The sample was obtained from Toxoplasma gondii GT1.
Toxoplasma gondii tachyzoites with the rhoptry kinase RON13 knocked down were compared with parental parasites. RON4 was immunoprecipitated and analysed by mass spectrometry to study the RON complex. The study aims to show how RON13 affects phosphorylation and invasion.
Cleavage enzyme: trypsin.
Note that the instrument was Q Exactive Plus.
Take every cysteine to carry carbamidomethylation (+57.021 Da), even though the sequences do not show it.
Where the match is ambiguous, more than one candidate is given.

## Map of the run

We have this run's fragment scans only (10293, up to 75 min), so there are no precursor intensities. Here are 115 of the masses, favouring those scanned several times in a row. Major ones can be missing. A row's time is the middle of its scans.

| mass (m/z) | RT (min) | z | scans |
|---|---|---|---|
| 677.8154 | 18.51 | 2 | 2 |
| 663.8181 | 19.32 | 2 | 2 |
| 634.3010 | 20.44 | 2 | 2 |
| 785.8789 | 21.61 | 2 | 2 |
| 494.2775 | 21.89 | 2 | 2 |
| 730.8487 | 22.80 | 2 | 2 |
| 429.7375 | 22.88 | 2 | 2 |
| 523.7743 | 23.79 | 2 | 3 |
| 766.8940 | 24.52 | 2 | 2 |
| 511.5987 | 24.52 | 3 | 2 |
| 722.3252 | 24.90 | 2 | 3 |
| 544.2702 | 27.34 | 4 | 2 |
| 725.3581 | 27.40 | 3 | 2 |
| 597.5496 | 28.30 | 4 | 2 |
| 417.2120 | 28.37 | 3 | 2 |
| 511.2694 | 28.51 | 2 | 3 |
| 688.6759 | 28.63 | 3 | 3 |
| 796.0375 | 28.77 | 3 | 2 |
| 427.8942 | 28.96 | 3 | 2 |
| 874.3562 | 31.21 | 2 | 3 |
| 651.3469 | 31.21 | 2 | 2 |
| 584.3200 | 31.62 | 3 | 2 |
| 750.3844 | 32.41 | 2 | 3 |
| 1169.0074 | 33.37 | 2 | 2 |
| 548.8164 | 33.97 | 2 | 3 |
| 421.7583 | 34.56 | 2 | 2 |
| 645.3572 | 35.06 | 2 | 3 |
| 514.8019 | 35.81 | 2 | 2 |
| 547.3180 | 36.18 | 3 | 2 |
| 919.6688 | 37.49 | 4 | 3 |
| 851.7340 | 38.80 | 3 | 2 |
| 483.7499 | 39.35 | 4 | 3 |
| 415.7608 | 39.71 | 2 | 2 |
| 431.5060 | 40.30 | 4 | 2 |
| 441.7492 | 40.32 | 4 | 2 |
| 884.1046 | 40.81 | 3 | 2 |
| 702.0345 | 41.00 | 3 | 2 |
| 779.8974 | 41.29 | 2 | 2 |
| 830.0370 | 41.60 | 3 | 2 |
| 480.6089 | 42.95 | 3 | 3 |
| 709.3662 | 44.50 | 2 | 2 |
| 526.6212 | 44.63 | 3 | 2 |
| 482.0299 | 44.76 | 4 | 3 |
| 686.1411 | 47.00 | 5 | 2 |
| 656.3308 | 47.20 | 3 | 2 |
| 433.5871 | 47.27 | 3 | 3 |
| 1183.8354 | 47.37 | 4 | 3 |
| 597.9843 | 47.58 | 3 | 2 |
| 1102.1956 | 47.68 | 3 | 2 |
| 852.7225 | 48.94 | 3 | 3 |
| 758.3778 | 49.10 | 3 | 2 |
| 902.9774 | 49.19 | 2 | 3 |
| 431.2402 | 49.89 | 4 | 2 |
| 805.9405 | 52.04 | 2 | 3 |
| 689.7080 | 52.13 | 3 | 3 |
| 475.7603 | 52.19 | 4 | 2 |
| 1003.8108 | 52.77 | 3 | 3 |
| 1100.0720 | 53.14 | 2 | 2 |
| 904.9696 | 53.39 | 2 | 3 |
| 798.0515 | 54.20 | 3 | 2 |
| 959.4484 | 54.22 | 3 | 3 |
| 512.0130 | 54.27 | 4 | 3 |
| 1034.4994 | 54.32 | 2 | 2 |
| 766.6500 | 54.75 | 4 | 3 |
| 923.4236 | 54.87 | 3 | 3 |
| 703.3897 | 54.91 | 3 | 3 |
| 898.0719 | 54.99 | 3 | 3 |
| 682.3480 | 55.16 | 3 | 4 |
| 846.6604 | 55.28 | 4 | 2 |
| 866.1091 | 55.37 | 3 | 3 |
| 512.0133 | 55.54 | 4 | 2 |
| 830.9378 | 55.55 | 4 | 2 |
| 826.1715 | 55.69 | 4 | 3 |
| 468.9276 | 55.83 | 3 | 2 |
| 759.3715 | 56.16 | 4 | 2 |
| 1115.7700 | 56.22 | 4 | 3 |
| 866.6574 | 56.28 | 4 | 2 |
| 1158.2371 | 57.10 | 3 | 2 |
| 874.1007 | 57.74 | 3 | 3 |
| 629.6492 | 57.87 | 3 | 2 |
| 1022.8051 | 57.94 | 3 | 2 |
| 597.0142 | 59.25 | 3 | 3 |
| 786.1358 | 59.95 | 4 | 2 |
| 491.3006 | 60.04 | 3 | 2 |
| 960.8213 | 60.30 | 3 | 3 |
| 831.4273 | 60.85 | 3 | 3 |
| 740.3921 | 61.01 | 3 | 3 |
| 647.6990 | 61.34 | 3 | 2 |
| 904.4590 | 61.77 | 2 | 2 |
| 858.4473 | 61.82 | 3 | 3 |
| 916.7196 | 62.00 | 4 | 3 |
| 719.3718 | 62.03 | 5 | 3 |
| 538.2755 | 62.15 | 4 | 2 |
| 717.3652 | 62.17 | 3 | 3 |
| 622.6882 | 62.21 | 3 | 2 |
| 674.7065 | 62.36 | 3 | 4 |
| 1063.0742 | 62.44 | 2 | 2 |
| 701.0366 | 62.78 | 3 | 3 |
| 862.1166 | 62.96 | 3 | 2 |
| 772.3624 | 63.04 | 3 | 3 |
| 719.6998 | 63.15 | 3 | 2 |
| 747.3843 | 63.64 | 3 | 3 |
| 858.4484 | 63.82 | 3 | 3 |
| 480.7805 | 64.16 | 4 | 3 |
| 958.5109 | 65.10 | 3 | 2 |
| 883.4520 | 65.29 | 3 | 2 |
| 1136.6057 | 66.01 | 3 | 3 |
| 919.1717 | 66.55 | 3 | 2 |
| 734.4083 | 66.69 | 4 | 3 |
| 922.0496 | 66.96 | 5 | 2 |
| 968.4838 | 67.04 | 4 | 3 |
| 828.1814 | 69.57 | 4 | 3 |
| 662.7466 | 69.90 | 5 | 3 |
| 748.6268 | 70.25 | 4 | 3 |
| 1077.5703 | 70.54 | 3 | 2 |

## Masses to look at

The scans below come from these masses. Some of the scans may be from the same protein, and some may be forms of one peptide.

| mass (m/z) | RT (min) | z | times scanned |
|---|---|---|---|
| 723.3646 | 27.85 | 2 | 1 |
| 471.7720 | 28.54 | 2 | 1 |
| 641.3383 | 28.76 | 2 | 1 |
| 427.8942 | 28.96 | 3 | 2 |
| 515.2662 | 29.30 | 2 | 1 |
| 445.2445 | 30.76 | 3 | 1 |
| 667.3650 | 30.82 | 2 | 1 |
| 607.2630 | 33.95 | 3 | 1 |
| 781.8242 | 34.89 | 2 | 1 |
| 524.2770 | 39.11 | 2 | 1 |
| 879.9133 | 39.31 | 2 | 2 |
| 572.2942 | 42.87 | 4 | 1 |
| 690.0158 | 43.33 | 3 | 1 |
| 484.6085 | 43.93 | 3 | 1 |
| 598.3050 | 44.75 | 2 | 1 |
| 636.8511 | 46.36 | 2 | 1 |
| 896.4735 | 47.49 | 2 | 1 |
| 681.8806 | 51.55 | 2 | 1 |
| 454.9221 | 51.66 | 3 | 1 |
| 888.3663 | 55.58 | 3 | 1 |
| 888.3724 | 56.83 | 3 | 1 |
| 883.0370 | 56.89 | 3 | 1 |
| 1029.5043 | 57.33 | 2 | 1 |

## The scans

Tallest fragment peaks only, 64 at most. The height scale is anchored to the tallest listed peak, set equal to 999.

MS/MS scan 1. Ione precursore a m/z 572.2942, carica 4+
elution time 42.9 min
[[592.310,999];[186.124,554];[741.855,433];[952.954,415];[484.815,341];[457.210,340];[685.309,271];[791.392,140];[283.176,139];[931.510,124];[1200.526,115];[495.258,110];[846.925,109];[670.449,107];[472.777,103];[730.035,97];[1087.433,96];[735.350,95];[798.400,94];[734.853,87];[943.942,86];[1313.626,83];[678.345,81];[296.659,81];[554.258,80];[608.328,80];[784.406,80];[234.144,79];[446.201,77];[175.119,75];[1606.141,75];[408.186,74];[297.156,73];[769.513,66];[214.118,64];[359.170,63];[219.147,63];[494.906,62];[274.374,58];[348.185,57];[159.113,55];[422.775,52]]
Putative peptide: VPGKPDSEWSRNDLLPFNSK
Est. probability: 90%
Close rivals: none
From: L-lactate dehydrogenase (TGGT1_232350, A0A125YWC8)
Peak annotations: {"y2": 234.144, "int PGK": 283.176, "y5^2": 296.659, "y3": 348.185, "int PFN": 359.170, "y4": 495.258, "y5": 592.310, "y17^3": 678.345, "b13^2": 734.853, "b13^2 13C": 735.350, "b14^2": 791.392, "y14^2": 846.925, "y16-H2O^2": 943.942, "y16^2": 952.954}

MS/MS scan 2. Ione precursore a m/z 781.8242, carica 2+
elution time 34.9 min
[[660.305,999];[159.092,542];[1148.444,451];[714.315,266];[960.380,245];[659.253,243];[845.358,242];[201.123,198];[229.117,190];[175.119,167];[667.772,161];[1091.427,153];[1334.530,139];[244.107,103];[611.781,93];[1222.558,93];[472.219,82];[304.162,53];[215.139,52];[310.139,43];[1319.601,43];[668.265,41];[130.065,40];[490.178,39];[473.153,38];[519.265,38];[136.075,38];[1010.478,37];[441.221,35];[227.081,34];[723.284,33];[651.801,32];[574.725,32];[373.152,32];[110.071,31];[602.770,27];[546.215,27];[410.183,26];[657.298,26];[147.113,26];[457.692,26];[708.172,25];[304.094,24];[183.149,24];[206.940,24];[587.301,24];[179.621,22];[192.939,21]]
Putative peptide: VEWGMDMGSEHER
Est. probability: 99%
Close rivals: none
From: asparagine--tRNA ligase (TGGT1_270510, S7WKJ0)
Peak annotations: {"immonium H": 110.071, "immonium W": 159.092, "y1": 175.119, "a2": 201.123, "b2": 229.117, "int WG": 244.107, "int GMD": 304.094, "y2": 304.162, "int EWG": 373.152, "y3": 441.221, "b4": 472.219, "int WGMD": 490.178, "y9^2": 546.215, "y10^2": 574.725, "y5": 657.298, "y11-NH3^2": 659.253, "y11^2": 667.772, "y6": 714.315, "y12-H2O^2": 723.284, "y7": 845.358, "y8": 960.380, "y9": 1091.427, "y10": 1148.444, "y11": 1334.530}

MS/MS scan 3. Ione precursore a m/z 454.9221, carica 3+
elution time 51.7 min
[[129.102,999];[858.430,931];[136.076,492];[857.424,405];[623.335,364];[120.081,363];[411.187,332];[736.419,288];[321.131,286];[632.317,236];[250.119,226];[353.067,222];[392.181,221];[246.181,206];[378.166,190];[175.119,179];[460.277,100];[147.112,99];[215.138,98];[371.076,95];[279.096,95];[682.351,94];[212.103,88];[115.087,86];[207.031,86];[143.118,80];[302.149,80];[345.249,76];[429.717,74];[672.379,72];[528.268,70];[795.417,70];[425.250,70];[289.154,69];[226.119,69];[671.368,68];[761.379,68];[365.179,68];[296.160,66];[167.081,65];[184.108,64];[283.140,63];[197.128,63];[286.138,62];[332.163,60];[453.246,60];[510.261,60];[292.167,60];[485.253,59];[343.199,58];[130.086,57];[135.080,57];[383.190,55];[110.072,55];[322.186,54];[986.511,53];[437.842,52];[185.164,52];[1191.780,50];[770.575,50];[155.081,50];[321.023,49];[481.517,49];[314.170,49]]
Putative peptide: ELADVVLYDVVK
Est. probability: 99%
Close rivals: none
From: L-lactate dehydrogenase (TGGT1_232350, A0A125YWC8)
Peak annotations: {"y1-H2O": 129.102, "y1-NH3": 130.086, "immonium Y": 136.076, "y1": 147.112, "a2": 215.138, "y2": 246.181, "int ADV": 286.138, "b3-H2O": 296.160, "b3": 314.170, "y3": 345.249, "int YDV": 378.166, "int LYD": 392.181, "b4-H2O": 411.187, "y4": 460.277, "b5-H2O": 510.261, "b5": 528.268, "y5": 623.335, "y6": 736.419}

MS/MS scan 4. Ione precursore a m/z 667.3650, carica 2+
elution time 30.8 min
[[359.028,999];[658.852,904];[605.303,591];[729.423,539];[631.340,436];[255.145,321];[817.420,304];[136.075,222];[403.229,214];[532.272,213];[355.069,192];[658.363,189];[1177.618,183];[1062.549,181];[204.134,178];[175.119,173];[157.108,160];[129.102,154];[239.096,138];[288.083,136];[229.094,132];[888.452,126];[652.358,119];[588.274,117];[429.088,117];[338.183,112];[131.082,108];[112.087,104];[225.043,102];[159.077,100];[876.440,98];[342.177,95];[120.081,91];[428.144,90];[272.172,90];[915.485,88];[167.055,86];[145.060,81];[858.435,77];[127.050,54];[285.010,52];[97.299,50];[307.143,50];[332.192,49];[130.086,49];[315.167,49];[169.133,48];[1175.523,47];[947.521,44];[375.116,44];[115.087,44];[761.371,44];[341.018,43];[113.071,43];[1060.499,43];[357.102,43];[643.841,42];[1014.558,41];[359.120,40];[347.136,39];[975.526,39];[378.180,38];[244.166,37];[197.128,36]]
Putative peptide: RYVADALSVSPR
Est. probability: 99%
Close rivals: none
From: L-lactate dehydrogenase (TGGT1_232350, A0A125YWC8)
Peak annotations: {"immonium R-NH3": 112.087, "immonium Y": 136.075, "y1-H2O": 157.108, "y1": 175.119, "y2-NH3": 255.145, "y2": 272.172, "y3-NH3": 342.177, "b5-NH3": 588.274, "b5": 605.303, "prec-H2O^2": 658.363, "prec-NH3^2": 658.852, "y7": 729.423, "b8-H2O": 858.435, "y9": 915.485, "b9": 975.526, "y10": 1014.558, "b10": 1062.549, "y11": 1177.618}

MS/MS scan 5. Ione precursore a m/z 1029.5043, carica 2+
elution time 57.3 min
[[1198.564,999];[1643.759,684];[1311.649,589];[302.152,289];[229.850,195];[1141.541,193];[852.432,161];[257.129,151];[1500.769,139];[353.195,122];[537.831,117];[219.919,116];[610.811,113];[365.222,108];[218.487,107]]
Putative peptide: VAMIGSGMIGGTMGYLCALR
Est. probability: 90%
Close rivals: none
From: L-lactate dehydrogenase (TGGT1_232350, A0A125YWC8)
Peak annotations: {"b3": 302.152, "y7": 852.432, "y10": 1141.541, "y11": 1198.564, "y12": 1311.649, "y16": 1643.759}

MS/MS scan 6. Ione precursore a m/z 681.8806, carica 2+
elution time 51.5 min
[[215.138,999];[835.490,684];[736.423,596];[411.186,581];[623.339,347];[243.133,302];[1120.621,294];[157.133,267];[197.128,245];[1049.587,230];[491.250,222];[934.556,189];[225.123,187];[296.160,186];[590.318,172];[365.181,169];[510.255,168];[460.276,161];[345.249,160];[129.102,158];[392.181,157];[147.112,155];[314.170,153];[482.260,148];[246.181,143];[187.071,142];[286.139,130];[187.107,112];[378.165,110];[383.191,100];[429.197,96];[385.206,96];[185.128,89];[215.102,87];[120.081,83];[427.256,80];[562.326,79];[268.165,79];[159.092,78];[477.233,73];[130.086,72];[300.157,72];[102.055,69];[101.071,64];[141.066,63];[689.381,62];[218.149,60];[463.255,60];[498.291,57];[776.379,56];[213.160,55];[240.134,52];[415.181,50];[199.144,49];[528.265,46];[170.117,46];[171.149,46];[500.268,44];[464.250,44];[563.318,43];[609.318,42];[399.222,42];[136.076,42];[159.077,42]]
Same neutral mass as scan 3, at another charge and at about the same time. The peaks in common include that scan's b3, b5, y1, y2, y3, y4, y5 and y6.
Putative peptide: ELADVVLYDVVK
Est. probability: 99%
Close rivals: none
From: L-lactate dehydrogenase (TGGT1_232350, A0A125YWC8)
Peak annotations: {"a1": 102.055, "y1-H2O": 129.102, "y1-NH3": 130.086, "immonium Y": 136.076, "y1": 147.112, "int LA-CO": 157.133, "int AD-CO": 159.077, "int VV-CO": 171.149, "int LA": 185.128, "int AD": 187.071, "int DV-CO": 187.107, "int VV": 199.144, "int VL": 213.160, "int DV": 215.102, "a2": 215.138, "b2-H2O": 225.123, "b2": 243.133, "y2": 246.181, "int ADV": 286.139, "b3-H2O": 296.160, "int LAD": 300.157, "b3": 314.170, "y3": 345.249, "int YDV": 378.165, "int ADVV": 385.206, "int LYD": 392.181, "int LADV": 399.222, "b4-H2O": 411.186, "int DVVL": 427.256, "b4": 429.197, "y4": 460.276, "int YDVV": 477.233, "int VLYD": 491.250, "a5": 500.268, "b5-H2O": 510.255, "b5": 528.265, "b6-H2O": 609.318, "y5": 623.339, "y6": 736.423, "y7": 835.490, "y8": 934.556, "y9": 1049.587, "y10": 1120.621}

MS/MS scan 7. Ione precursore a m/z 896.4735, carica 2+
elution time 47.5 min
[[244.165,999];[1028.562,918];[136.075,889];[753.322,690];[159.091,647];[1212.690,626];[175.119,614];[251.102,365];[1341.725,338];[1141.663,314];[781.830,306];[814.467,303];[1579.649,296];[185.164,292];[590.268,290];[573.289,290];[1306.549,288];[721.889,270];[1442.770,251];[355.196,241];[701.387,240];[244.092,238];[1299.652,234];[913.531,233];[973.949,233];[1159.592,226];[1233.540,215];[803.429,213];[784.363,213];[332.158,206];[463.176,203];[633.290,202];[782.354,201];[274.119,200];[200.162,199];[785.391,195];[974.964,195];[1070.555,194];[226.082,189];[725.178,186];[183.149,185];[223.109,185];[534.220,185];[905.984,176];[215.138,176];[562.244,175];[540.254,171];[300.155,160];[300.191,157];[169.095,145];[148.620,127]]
Putative peptide: VSYTEAIDVLKAEEPK
Est. probability: 99%
Close rivals: none
From: asparagine--tRNA ligase (TGGT1_270510, S7WKJ0)
Peak annotations: {"immonium Y": 136.075, "b2-H2O": 169.095, "int SY-CO": 223.109, "y2": 244.165, "int SY": 251.102, "int AID": 300.155, "b3-H2O": 332.158, "y3-H2O": 355.196, "b5-H2O": 562.244, "y5": 573.289, "b6-H2O": 633.290, "y6": 701.387, "y13^2": 721.889, "y14^2": 803.429, "y7": 814.467, "y8": 913.531, "y9": 1028.562, "y10": 1141.663, "y11": 1212.690, "y12": 1341.725, "y13": 1442.770}

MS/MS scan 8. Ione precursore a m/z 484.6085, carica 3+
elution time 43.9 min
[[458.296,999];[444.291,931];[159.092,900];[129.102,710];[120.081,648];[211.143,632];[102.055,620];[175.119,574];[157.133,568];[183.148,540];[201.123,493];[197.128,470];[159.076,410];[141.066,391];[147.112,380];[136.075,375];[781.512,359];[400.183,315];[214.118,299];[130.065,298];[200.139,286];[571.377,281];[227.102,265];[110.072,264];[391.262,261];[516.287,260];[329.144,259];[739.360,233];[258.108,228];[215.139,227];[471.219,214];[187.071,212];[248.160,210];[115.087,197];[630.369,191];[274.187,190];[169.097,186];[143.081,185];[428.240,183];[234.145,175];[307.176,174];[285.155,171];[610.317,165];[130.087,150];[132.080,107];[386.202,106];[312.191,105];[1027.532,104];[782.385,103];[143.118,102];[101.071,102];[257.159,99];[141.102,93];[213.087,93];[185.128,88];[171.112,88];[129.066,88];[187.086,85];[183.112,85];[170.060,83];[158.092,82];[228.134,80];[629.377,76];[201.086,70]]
Putative peptide: DAAAAAAEPLIPLTK
Est. probability: 99%
Close rivals: none
From: asparagine--tRNA ligase (TGGT1_270510, S7WKJ0)
Peak annotations: {"immonium E": 102.055, "y1-H2O": 129.102, "y1-NH3": 130.087, "y1": 147.112, "a2": 159.076, "b2": 187.071, "int AAA": 214.118, "y2": 248.160, "b3": 258.108, "int AAAA": 285.155, "int PLT": 312.191, "b4": 329.144, "y7^2": 391.262, "b5": 400.183, "y4": 458.296, "b6": 471.219, "y5": 571.377, "y7": 781.512}

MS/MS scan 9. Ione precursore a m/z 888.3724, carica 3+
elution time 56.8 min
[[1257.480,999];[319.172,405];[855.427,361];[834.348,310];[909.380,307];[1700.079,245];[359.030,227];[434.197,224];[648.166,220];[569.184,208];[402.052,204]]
Putative peptide: VMCEASGVPTNM[Oxidation]ICGMACMLDSGR
Est. probability: 55%
Close rivals: none
From: L-lactate dehydrogenase (TGGT1_232350, A0A125YWC8), if the peptide is right
Peak annotations: {"y3": 319.172, "y4": 434.197, "b8": 834.348, "y8": 909.380, "y11": 1257.480}

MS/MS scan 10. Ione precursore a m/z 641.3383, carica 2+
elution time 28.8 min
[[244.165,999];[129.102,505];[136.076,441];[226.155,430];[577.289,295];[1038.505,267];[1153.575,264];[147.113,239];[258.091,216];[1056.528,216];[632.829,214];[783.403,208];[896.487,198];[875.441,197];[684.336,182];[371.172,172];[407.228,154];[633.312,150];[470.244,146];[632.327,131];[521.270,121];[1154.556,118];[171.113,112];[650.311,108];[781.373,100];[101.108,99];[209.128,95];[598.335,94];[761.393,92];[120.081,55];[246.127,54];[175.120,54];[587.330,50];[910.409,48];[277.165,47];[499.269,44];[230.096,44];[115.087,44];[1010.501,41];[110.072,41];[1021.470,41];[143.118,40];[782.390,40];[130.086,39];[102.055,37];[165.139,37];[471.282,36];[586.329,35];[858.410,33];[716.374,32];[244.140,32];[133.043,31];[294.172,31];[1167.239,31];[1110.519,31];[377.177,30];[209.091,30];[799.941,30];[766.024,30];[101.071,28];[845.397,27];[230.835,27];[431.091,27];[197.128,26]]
Putative peptide: KPCIVYNYPK
Est. probability: 99%
Close rivals: none
From: asparagine--tRNA ligase (TGGT1_270510, S7WKJ0)
Peak annotations: {"a1": 101.108, "y1-H2O": 129.102, "y1-NH3": 130.086, "immonium C(cam)": 133.043, "immonium Y": 136.076, "y1": 147.113, "b2-NH3": 209.128, "b2": 226.155, "int PC-CO": 230.096, "y2": 244.165, "int PC": 258.091, "int PCI": 371.172, "y3": 407.228, "int PCIV": 470.244, "b4": 499.269, "y4": 521.270, "y9^2": 577.289, "b5": 598.335, "prec-H2O^2": 632.327, "prec-NH3^2": 632.829, "y5": 684.336, "b6": 761.393, "y6": 783.403, "b7-NH3": 858.410, "b7": 875.441, "y7": 896.487, "b8-NH3": 1021.470, "b8": 1038.505, "y8": 1056.528, "y9": 1153.575}

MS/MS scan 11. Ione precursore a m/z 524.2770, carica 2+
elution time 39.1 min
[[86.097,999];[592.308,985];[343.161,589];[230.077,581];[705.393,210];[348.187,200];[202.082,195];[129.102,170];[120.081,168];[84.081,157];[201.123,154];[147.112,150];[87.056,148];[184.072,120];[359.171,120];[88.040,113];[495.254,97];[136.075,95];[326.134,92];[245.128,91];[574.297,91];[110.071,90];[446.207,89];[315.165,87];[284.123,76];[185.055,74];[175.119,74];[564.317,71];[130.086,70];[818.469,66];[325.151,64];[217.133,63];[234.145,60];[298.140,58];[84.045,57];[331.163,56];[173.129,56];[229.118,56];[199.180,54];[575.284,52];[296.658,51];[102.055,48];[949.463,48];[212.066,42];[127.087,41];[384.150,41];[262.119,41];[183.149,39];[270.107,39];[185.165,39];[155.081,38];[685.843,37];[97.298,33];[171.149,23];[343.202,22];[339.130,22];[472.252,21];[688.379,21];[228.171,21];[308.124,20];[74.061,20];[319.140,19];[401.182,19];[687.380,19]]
Compared with scan 1, the neutral mass is about 1238.61 Da lighter. Shared peaks include that scan's y2, y3, y4, y5 and y5^2.
Putative peptide: NDLLPFNSK
Est. probability: 99%
Close rivals: none
From: L-lactate dehydrogenase (TGGT1_232350, A0A125YWC8)
Peak annotations: {"immonium K-NH3": 84.081, "immonium L/I": 86.097, "a1": 87.056, "immonium D": 88.040, "immonium F": 120.081, "y1-H2O": 129.102, "y1-NH3": 130.086, "y1": 147.112, "int DL-CO": 201.123, "a2": 202.082, "b2-H2O": 212.066, "int PF-CO": 217.133, "int DL": 229.118, "b2": 230.077, "y2": 234.145, "int PF": 245.128, "int FN": 262.119, "y5^2": 296.658, "a3": 315.165, "b3-H2O": 325.151, "b3-NH3": 326.134, "y3-NH3": 331.163, "b3": 343.161, "y3": 348.187, "int PFN": 359.171, "int LPFN": 472.252, "y4": 495.254, "y5-H2O": 574.297, "y5-NH3": 575.284, "y5": 592.308, "y6-H2O": 687.380, "y6": 705.393, "y7": 818.469}

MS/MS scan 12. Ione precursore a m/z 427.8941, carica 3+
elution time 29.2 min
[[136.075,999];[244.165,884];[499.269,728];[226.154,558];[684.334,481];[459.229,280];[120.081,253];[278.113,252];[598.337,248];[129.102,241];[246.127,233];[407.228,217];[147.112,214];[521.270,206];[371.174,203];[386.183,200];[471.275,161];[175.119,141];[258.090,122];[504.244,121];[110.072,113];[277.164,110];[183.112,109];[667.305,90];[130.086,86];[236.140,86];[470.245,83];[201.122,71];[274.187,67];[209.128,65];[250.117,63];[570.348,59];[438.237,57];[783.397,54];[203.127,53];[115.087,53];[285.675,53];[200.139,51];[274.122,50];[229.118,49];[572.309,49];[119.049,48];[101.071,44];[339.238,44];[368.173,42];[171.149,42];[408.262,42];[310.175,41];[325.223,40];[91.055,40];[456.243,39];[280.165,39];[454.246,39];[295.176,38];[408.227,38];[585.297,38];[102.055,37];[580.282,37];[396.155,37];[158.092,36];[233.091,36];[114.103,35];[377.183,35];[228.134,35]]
Same neutral mass as scan 10, in a different charge state and at about the same time. Shared peaks include scan 10's b4, b5, y1, y2, y3, y4, y5 and y6.
Putative peptide: KPCIVYNYPK
Est. probability: 99%
Close rivals: none
From: asparagine--tRNA ligase (TGGT1_270510, S7WKJ0)
Peak annotations: {"y1-H2O": 129.102, "y1-NH3": 130.086, "immonium Y": 136.075, "y1": 147.112, "b2-NH3": 209.128, "b2": 226.154, "y2": 244.165, "int CI-CO": 246.127, "int YN-CO": 250.117, "int PC": 258.090, "int CI": 274.122, "int YN": 278.113, "b3-H2O": 368.173, "int PCI": 371.174, "int VYN": 377.183, "b3": 386.183, "y3": 407.228, "int PCIV": 470.245, "a4": 471.275, "b4": 499.269, "y4-NH3": 504.244, "y4": 521.270, "b5": 598.337, "y5-NH3": 667.305, "y5": 684.334, "y6": 783.397}

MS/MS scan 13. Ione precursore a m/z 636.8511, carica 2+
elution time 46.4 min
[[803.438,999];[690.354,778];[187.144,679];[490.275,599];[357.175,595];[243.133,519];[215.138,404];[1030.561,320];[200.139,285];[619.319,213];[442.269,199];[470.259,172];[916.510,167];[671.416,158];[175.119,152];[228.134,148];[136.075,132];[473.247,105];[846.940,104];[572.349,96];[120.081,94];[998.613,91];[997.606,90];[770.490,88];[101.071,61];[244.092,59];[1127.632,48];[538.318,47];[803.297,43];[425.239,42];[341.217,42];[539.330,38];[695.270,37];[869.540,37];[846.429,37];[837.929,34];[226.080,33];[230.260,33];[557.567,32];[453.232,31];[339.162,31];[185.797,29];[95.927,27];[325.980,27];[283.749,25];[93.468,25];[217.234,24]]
Putative peptide: LENILAEPFAR
Est. probability: 99%
Close rivals: none
From: asparagine--tRNA ligase (TGGT1_270510, S7WKJ0)
Peak annotations: {"immonium F": 120.081, "y1": 175.119, "int NI-CO": 200.139, "a2": 215.138, "int EN-H2O": 226.080, "int NI": 228.134, "b2": 243.133, "int EN": 244.092, "b3-H2O": 339.162, "int NIL": 341.217, "b3": 357.175, "b4-NH3": 453.232, "b4": 470.259, "y4-NH3": 473.247, "y4": 490.275, "y5": 619.319, "y6": 690.354, "y7": 803.438, "y9": 1030.561}
Another precursor seems to contribute: TIADNAGHEGAVVVGNLLR (3+), giving y5 572.349, y6 671.416, y7 770.490, y10 997.606

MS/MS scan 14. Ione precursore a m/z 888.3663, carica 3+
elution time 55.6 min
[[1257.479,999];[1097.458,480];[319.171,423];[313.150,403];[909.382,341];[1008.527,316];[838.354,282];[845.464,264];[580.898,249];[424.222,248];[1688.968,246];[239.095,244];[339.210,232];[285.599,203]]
Putative peptide: VMCEASGVPTNM[Oxidation]ICGMACMLDSGR
Est. probability: 30%
Close rivals: VM[Oxidation]CEASGVPTNMICGMACMLDSGR (30%)
The doubt is over which residue is modified.
From: L-lactate dehydrogenase (TGGT1_232350, A0A125YWC8), if the peptide is right
Peak annotations (top candidate): {"int PTN": 313.150, "y3": 319.171, "y7": 838.354, "y8": 909.382, "y10": 1097.458, "y11": 1257.479}

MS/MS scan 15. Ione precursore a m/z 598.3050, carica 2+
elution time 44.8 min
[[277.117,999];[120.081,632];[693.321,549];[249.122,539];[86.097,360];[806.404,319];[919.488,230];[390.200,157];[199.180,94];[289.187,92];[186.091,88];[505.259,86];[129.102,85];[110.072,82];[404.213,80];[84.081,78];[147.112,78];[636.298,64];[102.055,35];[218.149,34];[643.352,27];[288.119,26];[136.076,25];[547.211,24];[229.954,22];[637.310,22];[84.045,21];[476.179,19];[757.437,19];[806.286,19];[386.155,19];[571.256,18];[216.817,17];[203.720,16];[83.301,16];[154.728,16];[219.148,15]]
Putative peptide: FEILGMTDAAK
Est. probability: 99%
Close rivals: none
From: asparagine--tRNA ligase (TGGT1_270510, S7WKJ0)
Peak annotations: {"immonium E-H2O": 84.045, "immonium K-NH3": 84.081, "immonium L/I": 86.097, "immonium E": 102.055, "immonium F": 120.081, "y1-H2O": 129.102, "y1": 147.112, "y2": 218.149, "a2": 249.122, "b2": 277.117, "int TDA": 288.119, "y3": 289.187, "b3": 390.200, "y4": 404.213, "y5": 505.259, "y6": 636.298, "y7": 693.321, "y8": 806.404, "y9": 919.488}

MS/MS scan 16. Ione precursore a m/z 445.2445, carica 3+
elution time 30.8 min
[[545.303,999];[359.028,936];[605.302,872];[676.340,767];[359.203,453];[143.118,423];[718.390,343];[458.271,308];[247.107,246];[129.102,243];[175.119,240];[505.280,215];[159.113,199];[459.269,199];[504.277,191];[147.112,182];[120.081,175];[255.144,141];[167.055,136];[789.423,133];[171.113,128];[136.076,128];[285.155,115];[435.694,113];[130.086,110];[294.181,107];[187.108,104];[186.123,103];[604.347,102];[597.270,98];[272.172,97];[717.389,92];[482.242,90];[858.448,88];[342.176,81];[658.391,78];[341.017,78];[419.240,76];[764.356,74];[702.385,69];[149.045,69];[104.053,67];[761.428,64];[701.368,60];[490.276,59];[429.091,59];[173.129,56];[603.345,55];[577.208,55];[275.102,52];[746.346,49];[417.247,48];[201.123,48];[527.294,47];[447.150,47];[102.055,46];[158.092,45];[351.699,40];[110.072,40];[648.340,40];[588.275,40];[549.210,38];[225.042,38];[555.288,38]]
The same neutral mass as scan 4, at another charge and at about the same time. Shared peaks include scan 4's b5, y1 and y2.
Putative peptide: RYVADALSVSPR
Est. probability: 99%
Close rivals: none
From: L-lactate dehydrogenase (TGGT1_232350, A0A125YWC8)
Peak annotations: {"immonium Y": 136.076, "int VA-CO": 143.118, "y1-NH3": 158.092, "int SV-CO": 159.113, "int VA": 171.113, "int LS-CO": 173.129, "y1": 175.119, "int SV": 187.108, "int LS": 201.123, "y2-NH3": 255.144, "y2": 272.172, "y3-NH3": 342.176, "y3": 359.203, "b3": 419.240, "y4": 458.271, "b4": 490.276, "y5-H2O": 527.294, "y5": 545.303, "b5-NH3": 588.275, "b5": 605.302, "y6": 658.391, "b6": 676.340, "a7": 761.428, "b7": 789.423, "b8-H2O": 858.448}

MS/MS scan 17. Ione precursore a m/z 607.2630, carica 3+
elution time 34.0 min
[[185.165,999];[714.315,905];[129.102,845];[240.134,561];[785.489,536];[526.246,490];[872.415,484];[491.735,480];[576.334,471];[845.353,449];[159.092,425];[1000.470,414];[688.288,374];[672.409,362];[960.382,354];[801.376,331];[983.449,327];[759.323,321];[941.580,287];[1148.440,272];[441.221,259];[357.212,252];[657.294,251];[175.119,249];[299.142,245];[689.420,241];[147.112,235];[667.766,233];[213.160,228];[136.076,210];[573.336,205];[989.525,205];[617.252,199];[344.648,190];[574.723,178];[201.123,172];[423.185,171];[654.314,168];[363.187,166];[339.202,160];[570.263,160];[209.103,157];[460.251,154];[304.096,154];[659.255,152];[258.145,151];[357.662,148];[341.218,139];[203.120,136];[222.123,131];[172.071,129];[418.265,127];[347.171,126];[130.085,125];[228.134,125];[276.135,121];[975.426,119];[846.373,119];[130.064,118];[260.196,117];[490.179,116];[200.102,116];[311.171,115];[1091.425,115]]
Against scan 2, this peptide measures about 257.13 Da heavier. The peaks in common include scan 2's y5, y6, y7, y8, y9, y10, y10^2 and y11^2.
Putative peptide: EKVEWGMDMGSEHER
Est. probability: 99%
Close rivals: none
From: asparagine--tRNA ligase (TGGT1_270510, S7WKJ0)
Peak annotations: {"immonium W": 159.092, "y1": 175.119, "b2-H2O": 240.134, "b2": 258.145, "int GMD": 304.096, "b3-H2O": 339.202, "b3": 357.212, "y6^2": 357.662, "y7^2": 423.185, "y3": 441.221, "y4": 570.263, "y10^2": 574.723, "b11-NH3^2": 617.252, "y5": 657.294, "y11-NH3^2": 659.255, "y11^2": 667.766, "y6": 714.315, "y7": 845.353, "y8": 960.382, "b8": 975.426, "y9": 1091.425, "y10": 1148.440}

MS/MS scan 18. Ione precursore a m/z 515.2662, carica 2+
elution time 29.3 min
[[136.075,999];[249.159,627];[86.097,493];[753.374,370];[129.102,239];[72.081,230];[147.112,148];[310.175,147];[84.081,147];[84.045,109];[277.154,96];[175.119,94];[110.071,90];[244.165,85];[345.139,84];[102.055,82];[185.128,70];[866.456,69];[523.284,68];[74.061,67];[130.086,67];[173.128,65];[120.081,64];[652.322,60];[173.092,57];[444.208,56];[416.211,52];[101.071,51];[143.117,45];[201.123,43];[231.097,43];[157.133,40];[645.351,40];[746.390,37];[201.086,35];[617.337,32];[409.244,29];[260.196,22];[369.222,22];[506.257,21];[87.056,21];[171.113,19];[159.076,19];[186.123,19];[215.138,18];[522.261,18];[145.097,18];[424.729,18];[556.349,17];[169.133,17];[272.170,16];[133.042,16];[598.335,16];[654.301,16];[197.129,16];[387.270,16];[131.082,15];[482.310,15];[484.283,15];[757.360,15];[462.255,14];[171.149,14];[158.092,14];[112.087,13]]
Putative peptide: YLTENVYK
Est. probability: 99%
Close rivals: none
From: asparagine--tRNA ligase (TGGT1_270510, S7WKJ0)
Peak annotations: {"immonium V": 72.081, "immonium T": 74.061, "immonium E-H2O": 84.045, "immonium K-NH3": 84.081, "immonium L/I": 86.097, "immonium N": 87.056, "immonium E": 102.055, "y1-H2O": 129.102, "y1-NH3": 130.086, "immonium Y": 136.075, "y1": 147.112, "int LT-H2O": 197.129, "int LT": 215.138, "int TE": 231.097, "a2": 249.159, "b2": 277.154, "y2": 310.175, "int TEN": 345.139, "y3": 409.244, "y7-H2O^2": 424.729, "int TENV": 444.208, "prec-H2O^2": 506.257, "y4": 523.284, "y5": 652.322, "y6": 753.374, "y7": 866.456}

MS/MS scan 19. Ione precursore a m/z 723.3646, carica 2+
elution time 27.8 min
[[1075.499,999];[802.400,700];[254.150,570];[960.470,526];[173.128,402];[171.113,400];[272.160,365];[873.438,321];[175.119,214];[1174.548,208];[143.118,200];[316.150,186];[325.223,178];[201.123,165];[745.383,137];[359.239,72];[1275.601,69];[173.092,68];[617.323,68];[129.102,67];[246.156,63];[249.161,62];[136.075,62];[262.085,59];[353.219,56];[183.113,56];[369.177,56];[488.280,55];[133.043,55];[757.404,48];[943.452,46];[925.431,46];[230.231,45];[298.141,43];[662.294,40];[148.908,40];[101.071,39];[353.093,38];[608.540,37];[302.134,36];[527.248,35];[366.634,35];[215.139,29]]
Putative peptide: VATVDSAGQEELAR
Est. probability: 99%
Close rivals: none
From: Seryl-tRNA synthetase (SerRS2) (TGGT1_271760, S7V3S9)
Peak annotations: {"immonium Q": 101.071, "a2": 143.118, "b2": 171.113, "int AT": 173.092, "int TV-CO": 173.128, "y1": 175.119, "int TV-H2O": 183.113, "int TV": 201.123, "y2": 246.156, "b3-H2O": 254.150, "b3": 272.160, "int TVD-H2O": 298.141, "int VDS": 302.134, "int TVD": 316.150, "b4-H2O": 353.219, "y3": 359.239, "y4": 488.280, "y5": 617.323, "y6": 745.383, "y7": 802.400, "y8": 873.438, "y9-NH3": 943.452, "y9": 960.470, "y10": 1075.499, "y11": 1174.548, "y12": 1275.601}

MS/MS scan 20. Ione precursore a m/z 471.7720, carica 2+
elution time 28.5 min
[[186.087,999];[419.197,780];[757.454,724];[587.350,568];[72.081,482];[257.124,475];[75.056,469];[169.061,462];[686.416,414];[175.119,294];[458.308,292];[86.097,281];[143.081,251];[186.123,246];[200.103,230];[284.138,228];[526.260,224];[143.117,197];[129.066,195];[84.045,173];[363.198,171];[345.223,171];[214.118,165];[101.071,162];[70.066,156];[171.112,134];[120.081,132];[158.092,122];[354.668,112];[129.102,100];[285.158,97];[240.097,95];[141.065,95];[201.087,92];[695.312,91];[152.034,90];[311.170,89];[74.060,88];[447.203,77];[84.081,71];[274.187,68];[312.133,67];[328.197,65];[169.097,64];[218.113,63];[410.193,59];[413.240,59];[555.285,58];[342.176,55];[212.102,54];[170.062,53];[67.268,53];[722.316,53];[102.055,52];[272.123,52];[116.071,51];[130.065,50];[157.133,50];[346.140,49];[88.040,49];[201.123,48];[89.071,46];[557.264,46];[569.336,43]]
Putative peptide: GQAVELAVR
Est. probability: 99%
Close rivals: none
From: asparagine--tRNA ligase (TGGT1_270510, S7WKJ0)
Peak annotations: {"immonium V": 72.081, "immonium E-H2O": 84.045, "immonium L/I": 86.097, "immonium Q": 101.071, "immonium E": 102.055, "int AV-CO": 143.117, "a2": 158.092, "b2-NH3": 169.061, "b2-NH3 13C": 170.062, "int AV": 171.112, "y1": 175.119, "b2": 186.087, "int QA": 200.103, "b3-NH3": 240.097, "b3": 257.124, "y2": 274.187, "y3-NH3": 328.197, "y3": 345.223, "int AVEL": 413.240, "y4": 458.308, "y5-H2O": 569.336, "y5": 587.350, "y6": 686.416, "y7": 757.454}

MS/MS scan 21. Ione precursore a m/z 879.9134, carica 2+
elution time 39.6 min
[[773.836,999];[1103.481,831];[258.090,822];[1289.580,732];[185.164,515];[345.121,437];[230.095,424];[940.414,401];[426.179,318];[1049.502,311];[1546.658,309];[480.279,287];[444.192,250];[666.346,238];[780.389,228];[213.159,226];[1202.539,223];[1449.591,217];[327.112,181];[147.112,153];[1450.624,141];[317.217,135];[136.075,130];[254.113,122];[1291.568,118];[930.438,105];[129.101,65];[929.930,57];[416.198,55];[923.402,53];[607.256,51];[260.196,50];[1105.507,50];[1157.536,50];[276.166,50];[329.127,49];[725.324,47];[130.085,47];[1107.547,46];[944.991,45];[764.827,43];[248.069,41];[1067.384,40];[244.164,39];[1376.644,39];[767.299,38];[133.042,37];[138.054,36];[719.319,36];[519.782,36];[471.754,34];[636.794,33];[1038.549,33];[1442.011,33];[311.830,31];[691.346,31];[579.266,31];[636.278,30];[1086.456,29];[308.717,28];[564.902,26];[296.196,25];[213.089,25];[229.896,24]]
Putative peptide: VIPCSVYCNGEYGLK
Est. probability: 99%
Close rivals: none
From: L-lactate dehydrogenase (TGGT1_232350, A0A125YWC8)
Peak annotations: {"y1-H2O": 129.101, "y1-NH3": 130.085, "immonium C(cam)": 133.042, "immonium Y": 136.075, "y1": 147.112, "a2": 185.164, "b2": 213.159, "int PC-CO": 230.095, "int CS": 248.069, "int PC": 258.090, "y2": 260.196, "y3": 317.217, "int PCS-H2O": 327.112, "int PCS": 345.121, "int PCSV": 444.192, "y4": 480.279, "int PCSVY": 607.256, "y11-H2O^2": 636.278, "y6": 666.346, "y13-H2O^2": 764.827, "y13^2": 773.836, "y7": 780.389, "y8-NH3": 923.402, "y8": 940.414, "y9-NH3": 1086.456, "y9": 1103.481, "y10": 1202.539, "y11": 1289.580, "y12": 1449.591, "y13": 1546.658}

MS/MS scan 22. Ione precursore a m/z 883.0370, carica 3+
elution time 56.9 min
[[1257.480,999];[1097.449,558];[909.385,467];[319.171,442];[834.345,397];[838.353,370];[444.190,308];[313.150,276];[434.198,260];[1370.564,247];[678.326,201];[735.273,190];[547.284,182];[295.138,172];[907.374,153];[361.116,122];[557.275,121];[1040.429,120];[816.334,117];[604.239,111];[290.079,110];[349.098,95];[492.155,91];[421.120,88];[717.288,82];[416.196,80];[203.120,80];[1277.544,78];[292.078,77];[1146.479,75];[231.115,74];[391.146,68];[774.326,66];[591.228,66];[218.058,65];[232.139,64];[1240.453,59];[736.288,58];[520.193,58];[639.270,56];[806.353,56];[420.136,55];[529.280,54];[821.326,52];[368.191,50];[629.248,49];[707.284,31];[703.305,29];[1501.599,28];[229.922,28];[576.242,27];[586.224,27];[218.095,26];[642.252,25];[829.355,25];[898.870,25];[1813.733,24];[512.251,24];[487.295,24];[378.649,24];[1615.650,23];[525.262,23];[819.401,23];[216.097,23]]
Putative peptide: VMCEASGVPTNMICGMACMLDSGR
Est. probability: 99%
Close rivals: none
From: L-lactate dehydrogenase (TGGT1_232350, A0A125YWC8)
Peak annotations: {"a2": 203.120, "int TN": 216.097, "int CG": 218.058, "b2": 231.115, "y2": 232.139, "int CE": 290.079, "int MC": 292.078, "int PTN-H2O": 295.138, "int PTN": 313.150, "y3": 319.171, "int CGM": 349.098, "int CEA": 361.116, "b3": 391.146, "int CGMA": 420.136, "int MCE": 421.120, "y4": 434.198, "int PTNM": 444.190, "int MCEA": 492.155, "b4": 520.193, "y5": 547.284, "int PTNMI": 557.275, "b5": 591.228, "y11^2": 629.248, "y6": 678.326, "a7": 707.284, "b7": 735.273, "a8": 806.353, "b8-H2O": 816.334, "y7-NH3": 821.326, "b8": 834.345, "y7": 838.353, "y16-NH3^2": 898.870, "y16^2": 907.374, "y8": 909.385, "y9": 1040.429, "y10": 1097.449, "b11": 1146.479, "y11-NH3": 1240.453, "y11": 1257.480, "b12": 1277.544, "y12": 1370.564, "y13": 1501.599, "y14": 1615.650, "y16": 1813.733}

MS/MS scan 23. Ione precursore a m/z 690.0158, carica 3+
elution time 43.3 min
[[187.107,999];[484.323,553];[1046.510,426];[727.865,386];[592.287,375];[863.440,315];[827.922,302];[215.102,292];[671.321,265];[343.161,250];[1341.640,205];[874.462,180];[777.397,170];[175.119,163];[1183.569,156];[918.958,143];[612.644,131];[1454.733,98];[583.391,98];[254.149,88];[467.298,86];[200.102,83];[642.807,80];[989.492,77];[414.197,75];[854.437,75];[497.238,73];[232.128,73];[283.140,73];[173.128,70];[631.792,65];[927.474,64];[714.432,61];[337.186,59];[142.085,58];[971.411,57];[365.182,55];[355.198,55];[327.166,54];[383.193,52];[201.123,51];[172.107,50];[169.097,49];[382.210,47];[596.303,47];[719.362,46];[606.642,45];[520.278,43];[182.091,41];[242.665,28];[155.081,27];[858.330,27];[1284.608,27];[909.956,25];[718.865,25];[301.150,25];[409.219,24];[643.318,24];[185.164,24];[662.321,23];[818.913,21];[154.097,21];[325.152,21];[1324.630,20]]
Putative peptide: DVQATVIGTHGDCMVPLVR
Est. probability: 99%
Close rivals: none
From: L-lactate dehydrogenase (TGGT1_232350, A0A125YWC8)
Peak annotations: {"int QA-CO": 172.107, "int TV-CO": 173.128, "y1": 175.119, "a2": 187.107, "int QA": 200.102, "int TV": 201.123, "b2": 215.102, "y4^2": 242.665, "int QAT-H2O": 283.140, "int QAT": 301.150, "b3-H2O": 325.152, "b3": 343.161, "int IGTH": 409.219, "b4": 414.197, "y4-NH3": 467.298, "y4": 484.323, "b5-H2O": 497.238, "y5": 583.391, "y10^2": 592.287, "b6-H2O": 596.303, "y11^2": 642.807, "y12-H2O^2": 662.321, "y12^2": 671.321, "y6": 714.432, "y13-H2O^2": 718.865, "y13^2": 727.865, "y14^2": 777.397, "y15-H2O^2": 818.913, "y15^2": 827.922, "y16-H2O^2": 854.437, "y16^2": 863.440, "y7": 874.462, "y17-NH3^2": 918.958, "y17^2": 927.474, "y8": 989.492, "y9": 1046.510, "y10": 1183.569, "y11": 1284.608, "y12": 1341.640, "y13": 1454.733}

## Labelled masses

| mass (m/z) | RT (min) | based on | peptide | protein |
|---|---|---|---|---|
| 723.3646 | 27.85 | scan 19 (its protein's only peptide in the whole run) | VATVDSAGQEELAR | Seryl-tRNA synthetase (SerRS2) (S7V3S9) (rests on one peptide) |
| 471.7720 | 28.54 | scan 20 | GQAVELAVR | asparagine--tRNA ligase (S7WKJ0) |
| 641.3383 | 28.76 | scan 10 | KPCIVYNYPK | asparagine--tRNA ligase (S7WKJ0) |
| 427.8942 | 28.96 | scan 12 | KPCIVYNYPK | asparagine--tRNA ligase (S7WKJ0) |
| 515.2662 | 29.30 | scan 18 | YLTENVYK | asparagine--tRNA ligase (S7WKJ0) |
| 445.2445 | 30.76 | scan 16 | RYVADALSVSPR | L-lactate dehydrogenase (A0A125YWC8) |
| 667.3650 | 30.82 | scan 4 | RYVADALSVSPR | L-lactate dehydrogenase (A0A125YWC8) |
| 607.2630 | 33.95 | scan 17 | EKVEWGMDMGSEHER | asparagine--tRNA ligase (S7WKJ0) |
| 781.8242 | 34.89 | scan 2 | VEWGMDMGSEHER | asparagine--tRNA ligase (S7WKJ0) |
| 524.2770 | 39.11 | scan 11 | NDLLPFNSK | L-lactate dehydrogenase (A0A125YWC8) |
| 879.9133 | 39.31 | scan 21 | VIPCSVYCNGEYGLK | L-lactate dehydrogenase (A0A125YWC8) |
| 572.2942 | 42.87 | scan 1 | VPGKPDSEWSRNDLLPFNSK | L-lactate dehydrogenase (A0A125YWC8) |
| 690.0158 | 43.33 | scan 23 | DVQATVIGTHGDCMVPLVR | L-lactate dehydrogenase (A0A125YWC8) |
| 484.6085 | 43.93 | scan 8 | DAAAAAAEPLIPLTK | asparagine--tRNA ligase (S7WKJ0) |
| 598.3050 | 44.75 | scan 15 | FEILGMTDAAK | asparagine--tRNA ligase (S7WKJ0) |
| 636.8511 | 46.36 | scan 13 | LENILAEPFAR | asparagine--tRNA ligase (S7WKJ0) |
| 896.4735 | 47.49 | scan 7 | VSYTEAIDVLKAEEPK | asparagine--tRNA ligase (S7WKJ0) |
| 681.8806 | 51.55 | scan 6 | ELADVVLYDVVK | L-lactate dehydrogenase (A0A125YWC8) |
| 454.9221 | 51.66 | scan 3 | ELADVVLYDVVK | L-lactate dehydrogenase (A0A125YWC8) |
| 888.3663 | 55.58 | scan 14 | VMCEASGVPTNM[Oxidation]ICGMACMLDSGR (only a guess) | L-lactate dehydrogenase (A0A125YWC8), if the peptide is right |
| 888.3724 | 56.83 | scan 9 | VMCEASGVPTNM[Oxidation]ICGMACMLDSGR (uncertain) | L-lactate dehydrogenase (A0A125YWC8), if the peptide is right |
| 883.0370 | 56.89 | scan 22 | VMCEASGVPTNMICGMACMLDSGR | L-lactate dehydrogenase (A0A125YWC8) |
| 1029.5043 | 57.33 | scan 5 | VAMIGSGMIGGTMGYLCALR | L-lactate dehydrogenase (A0A125YWC8) |

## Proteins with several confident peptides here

- Scans 1, 3, 4, 5, 6, 11, 16, 21, 22 and 23: 8 peptides of L-lactate dehydrogenase (TGGT1_232350, A0A125YWC8). These scans cover residues 12-43, 91-110, 141-164, 167-197 and 265-279 of its 329 residues. Scans 9 and 14 may belong here too.
- Scans 2, 7, 8, 10, 12, 13, 15, 17, 18 and 20: 9 peptides of asparagine--tRNA ligase (TGGT1_270510, S7WKJ0). These scans cover residues 262-270, 278-288, 384-398, 508-534 and 539-571 of its 676 residues.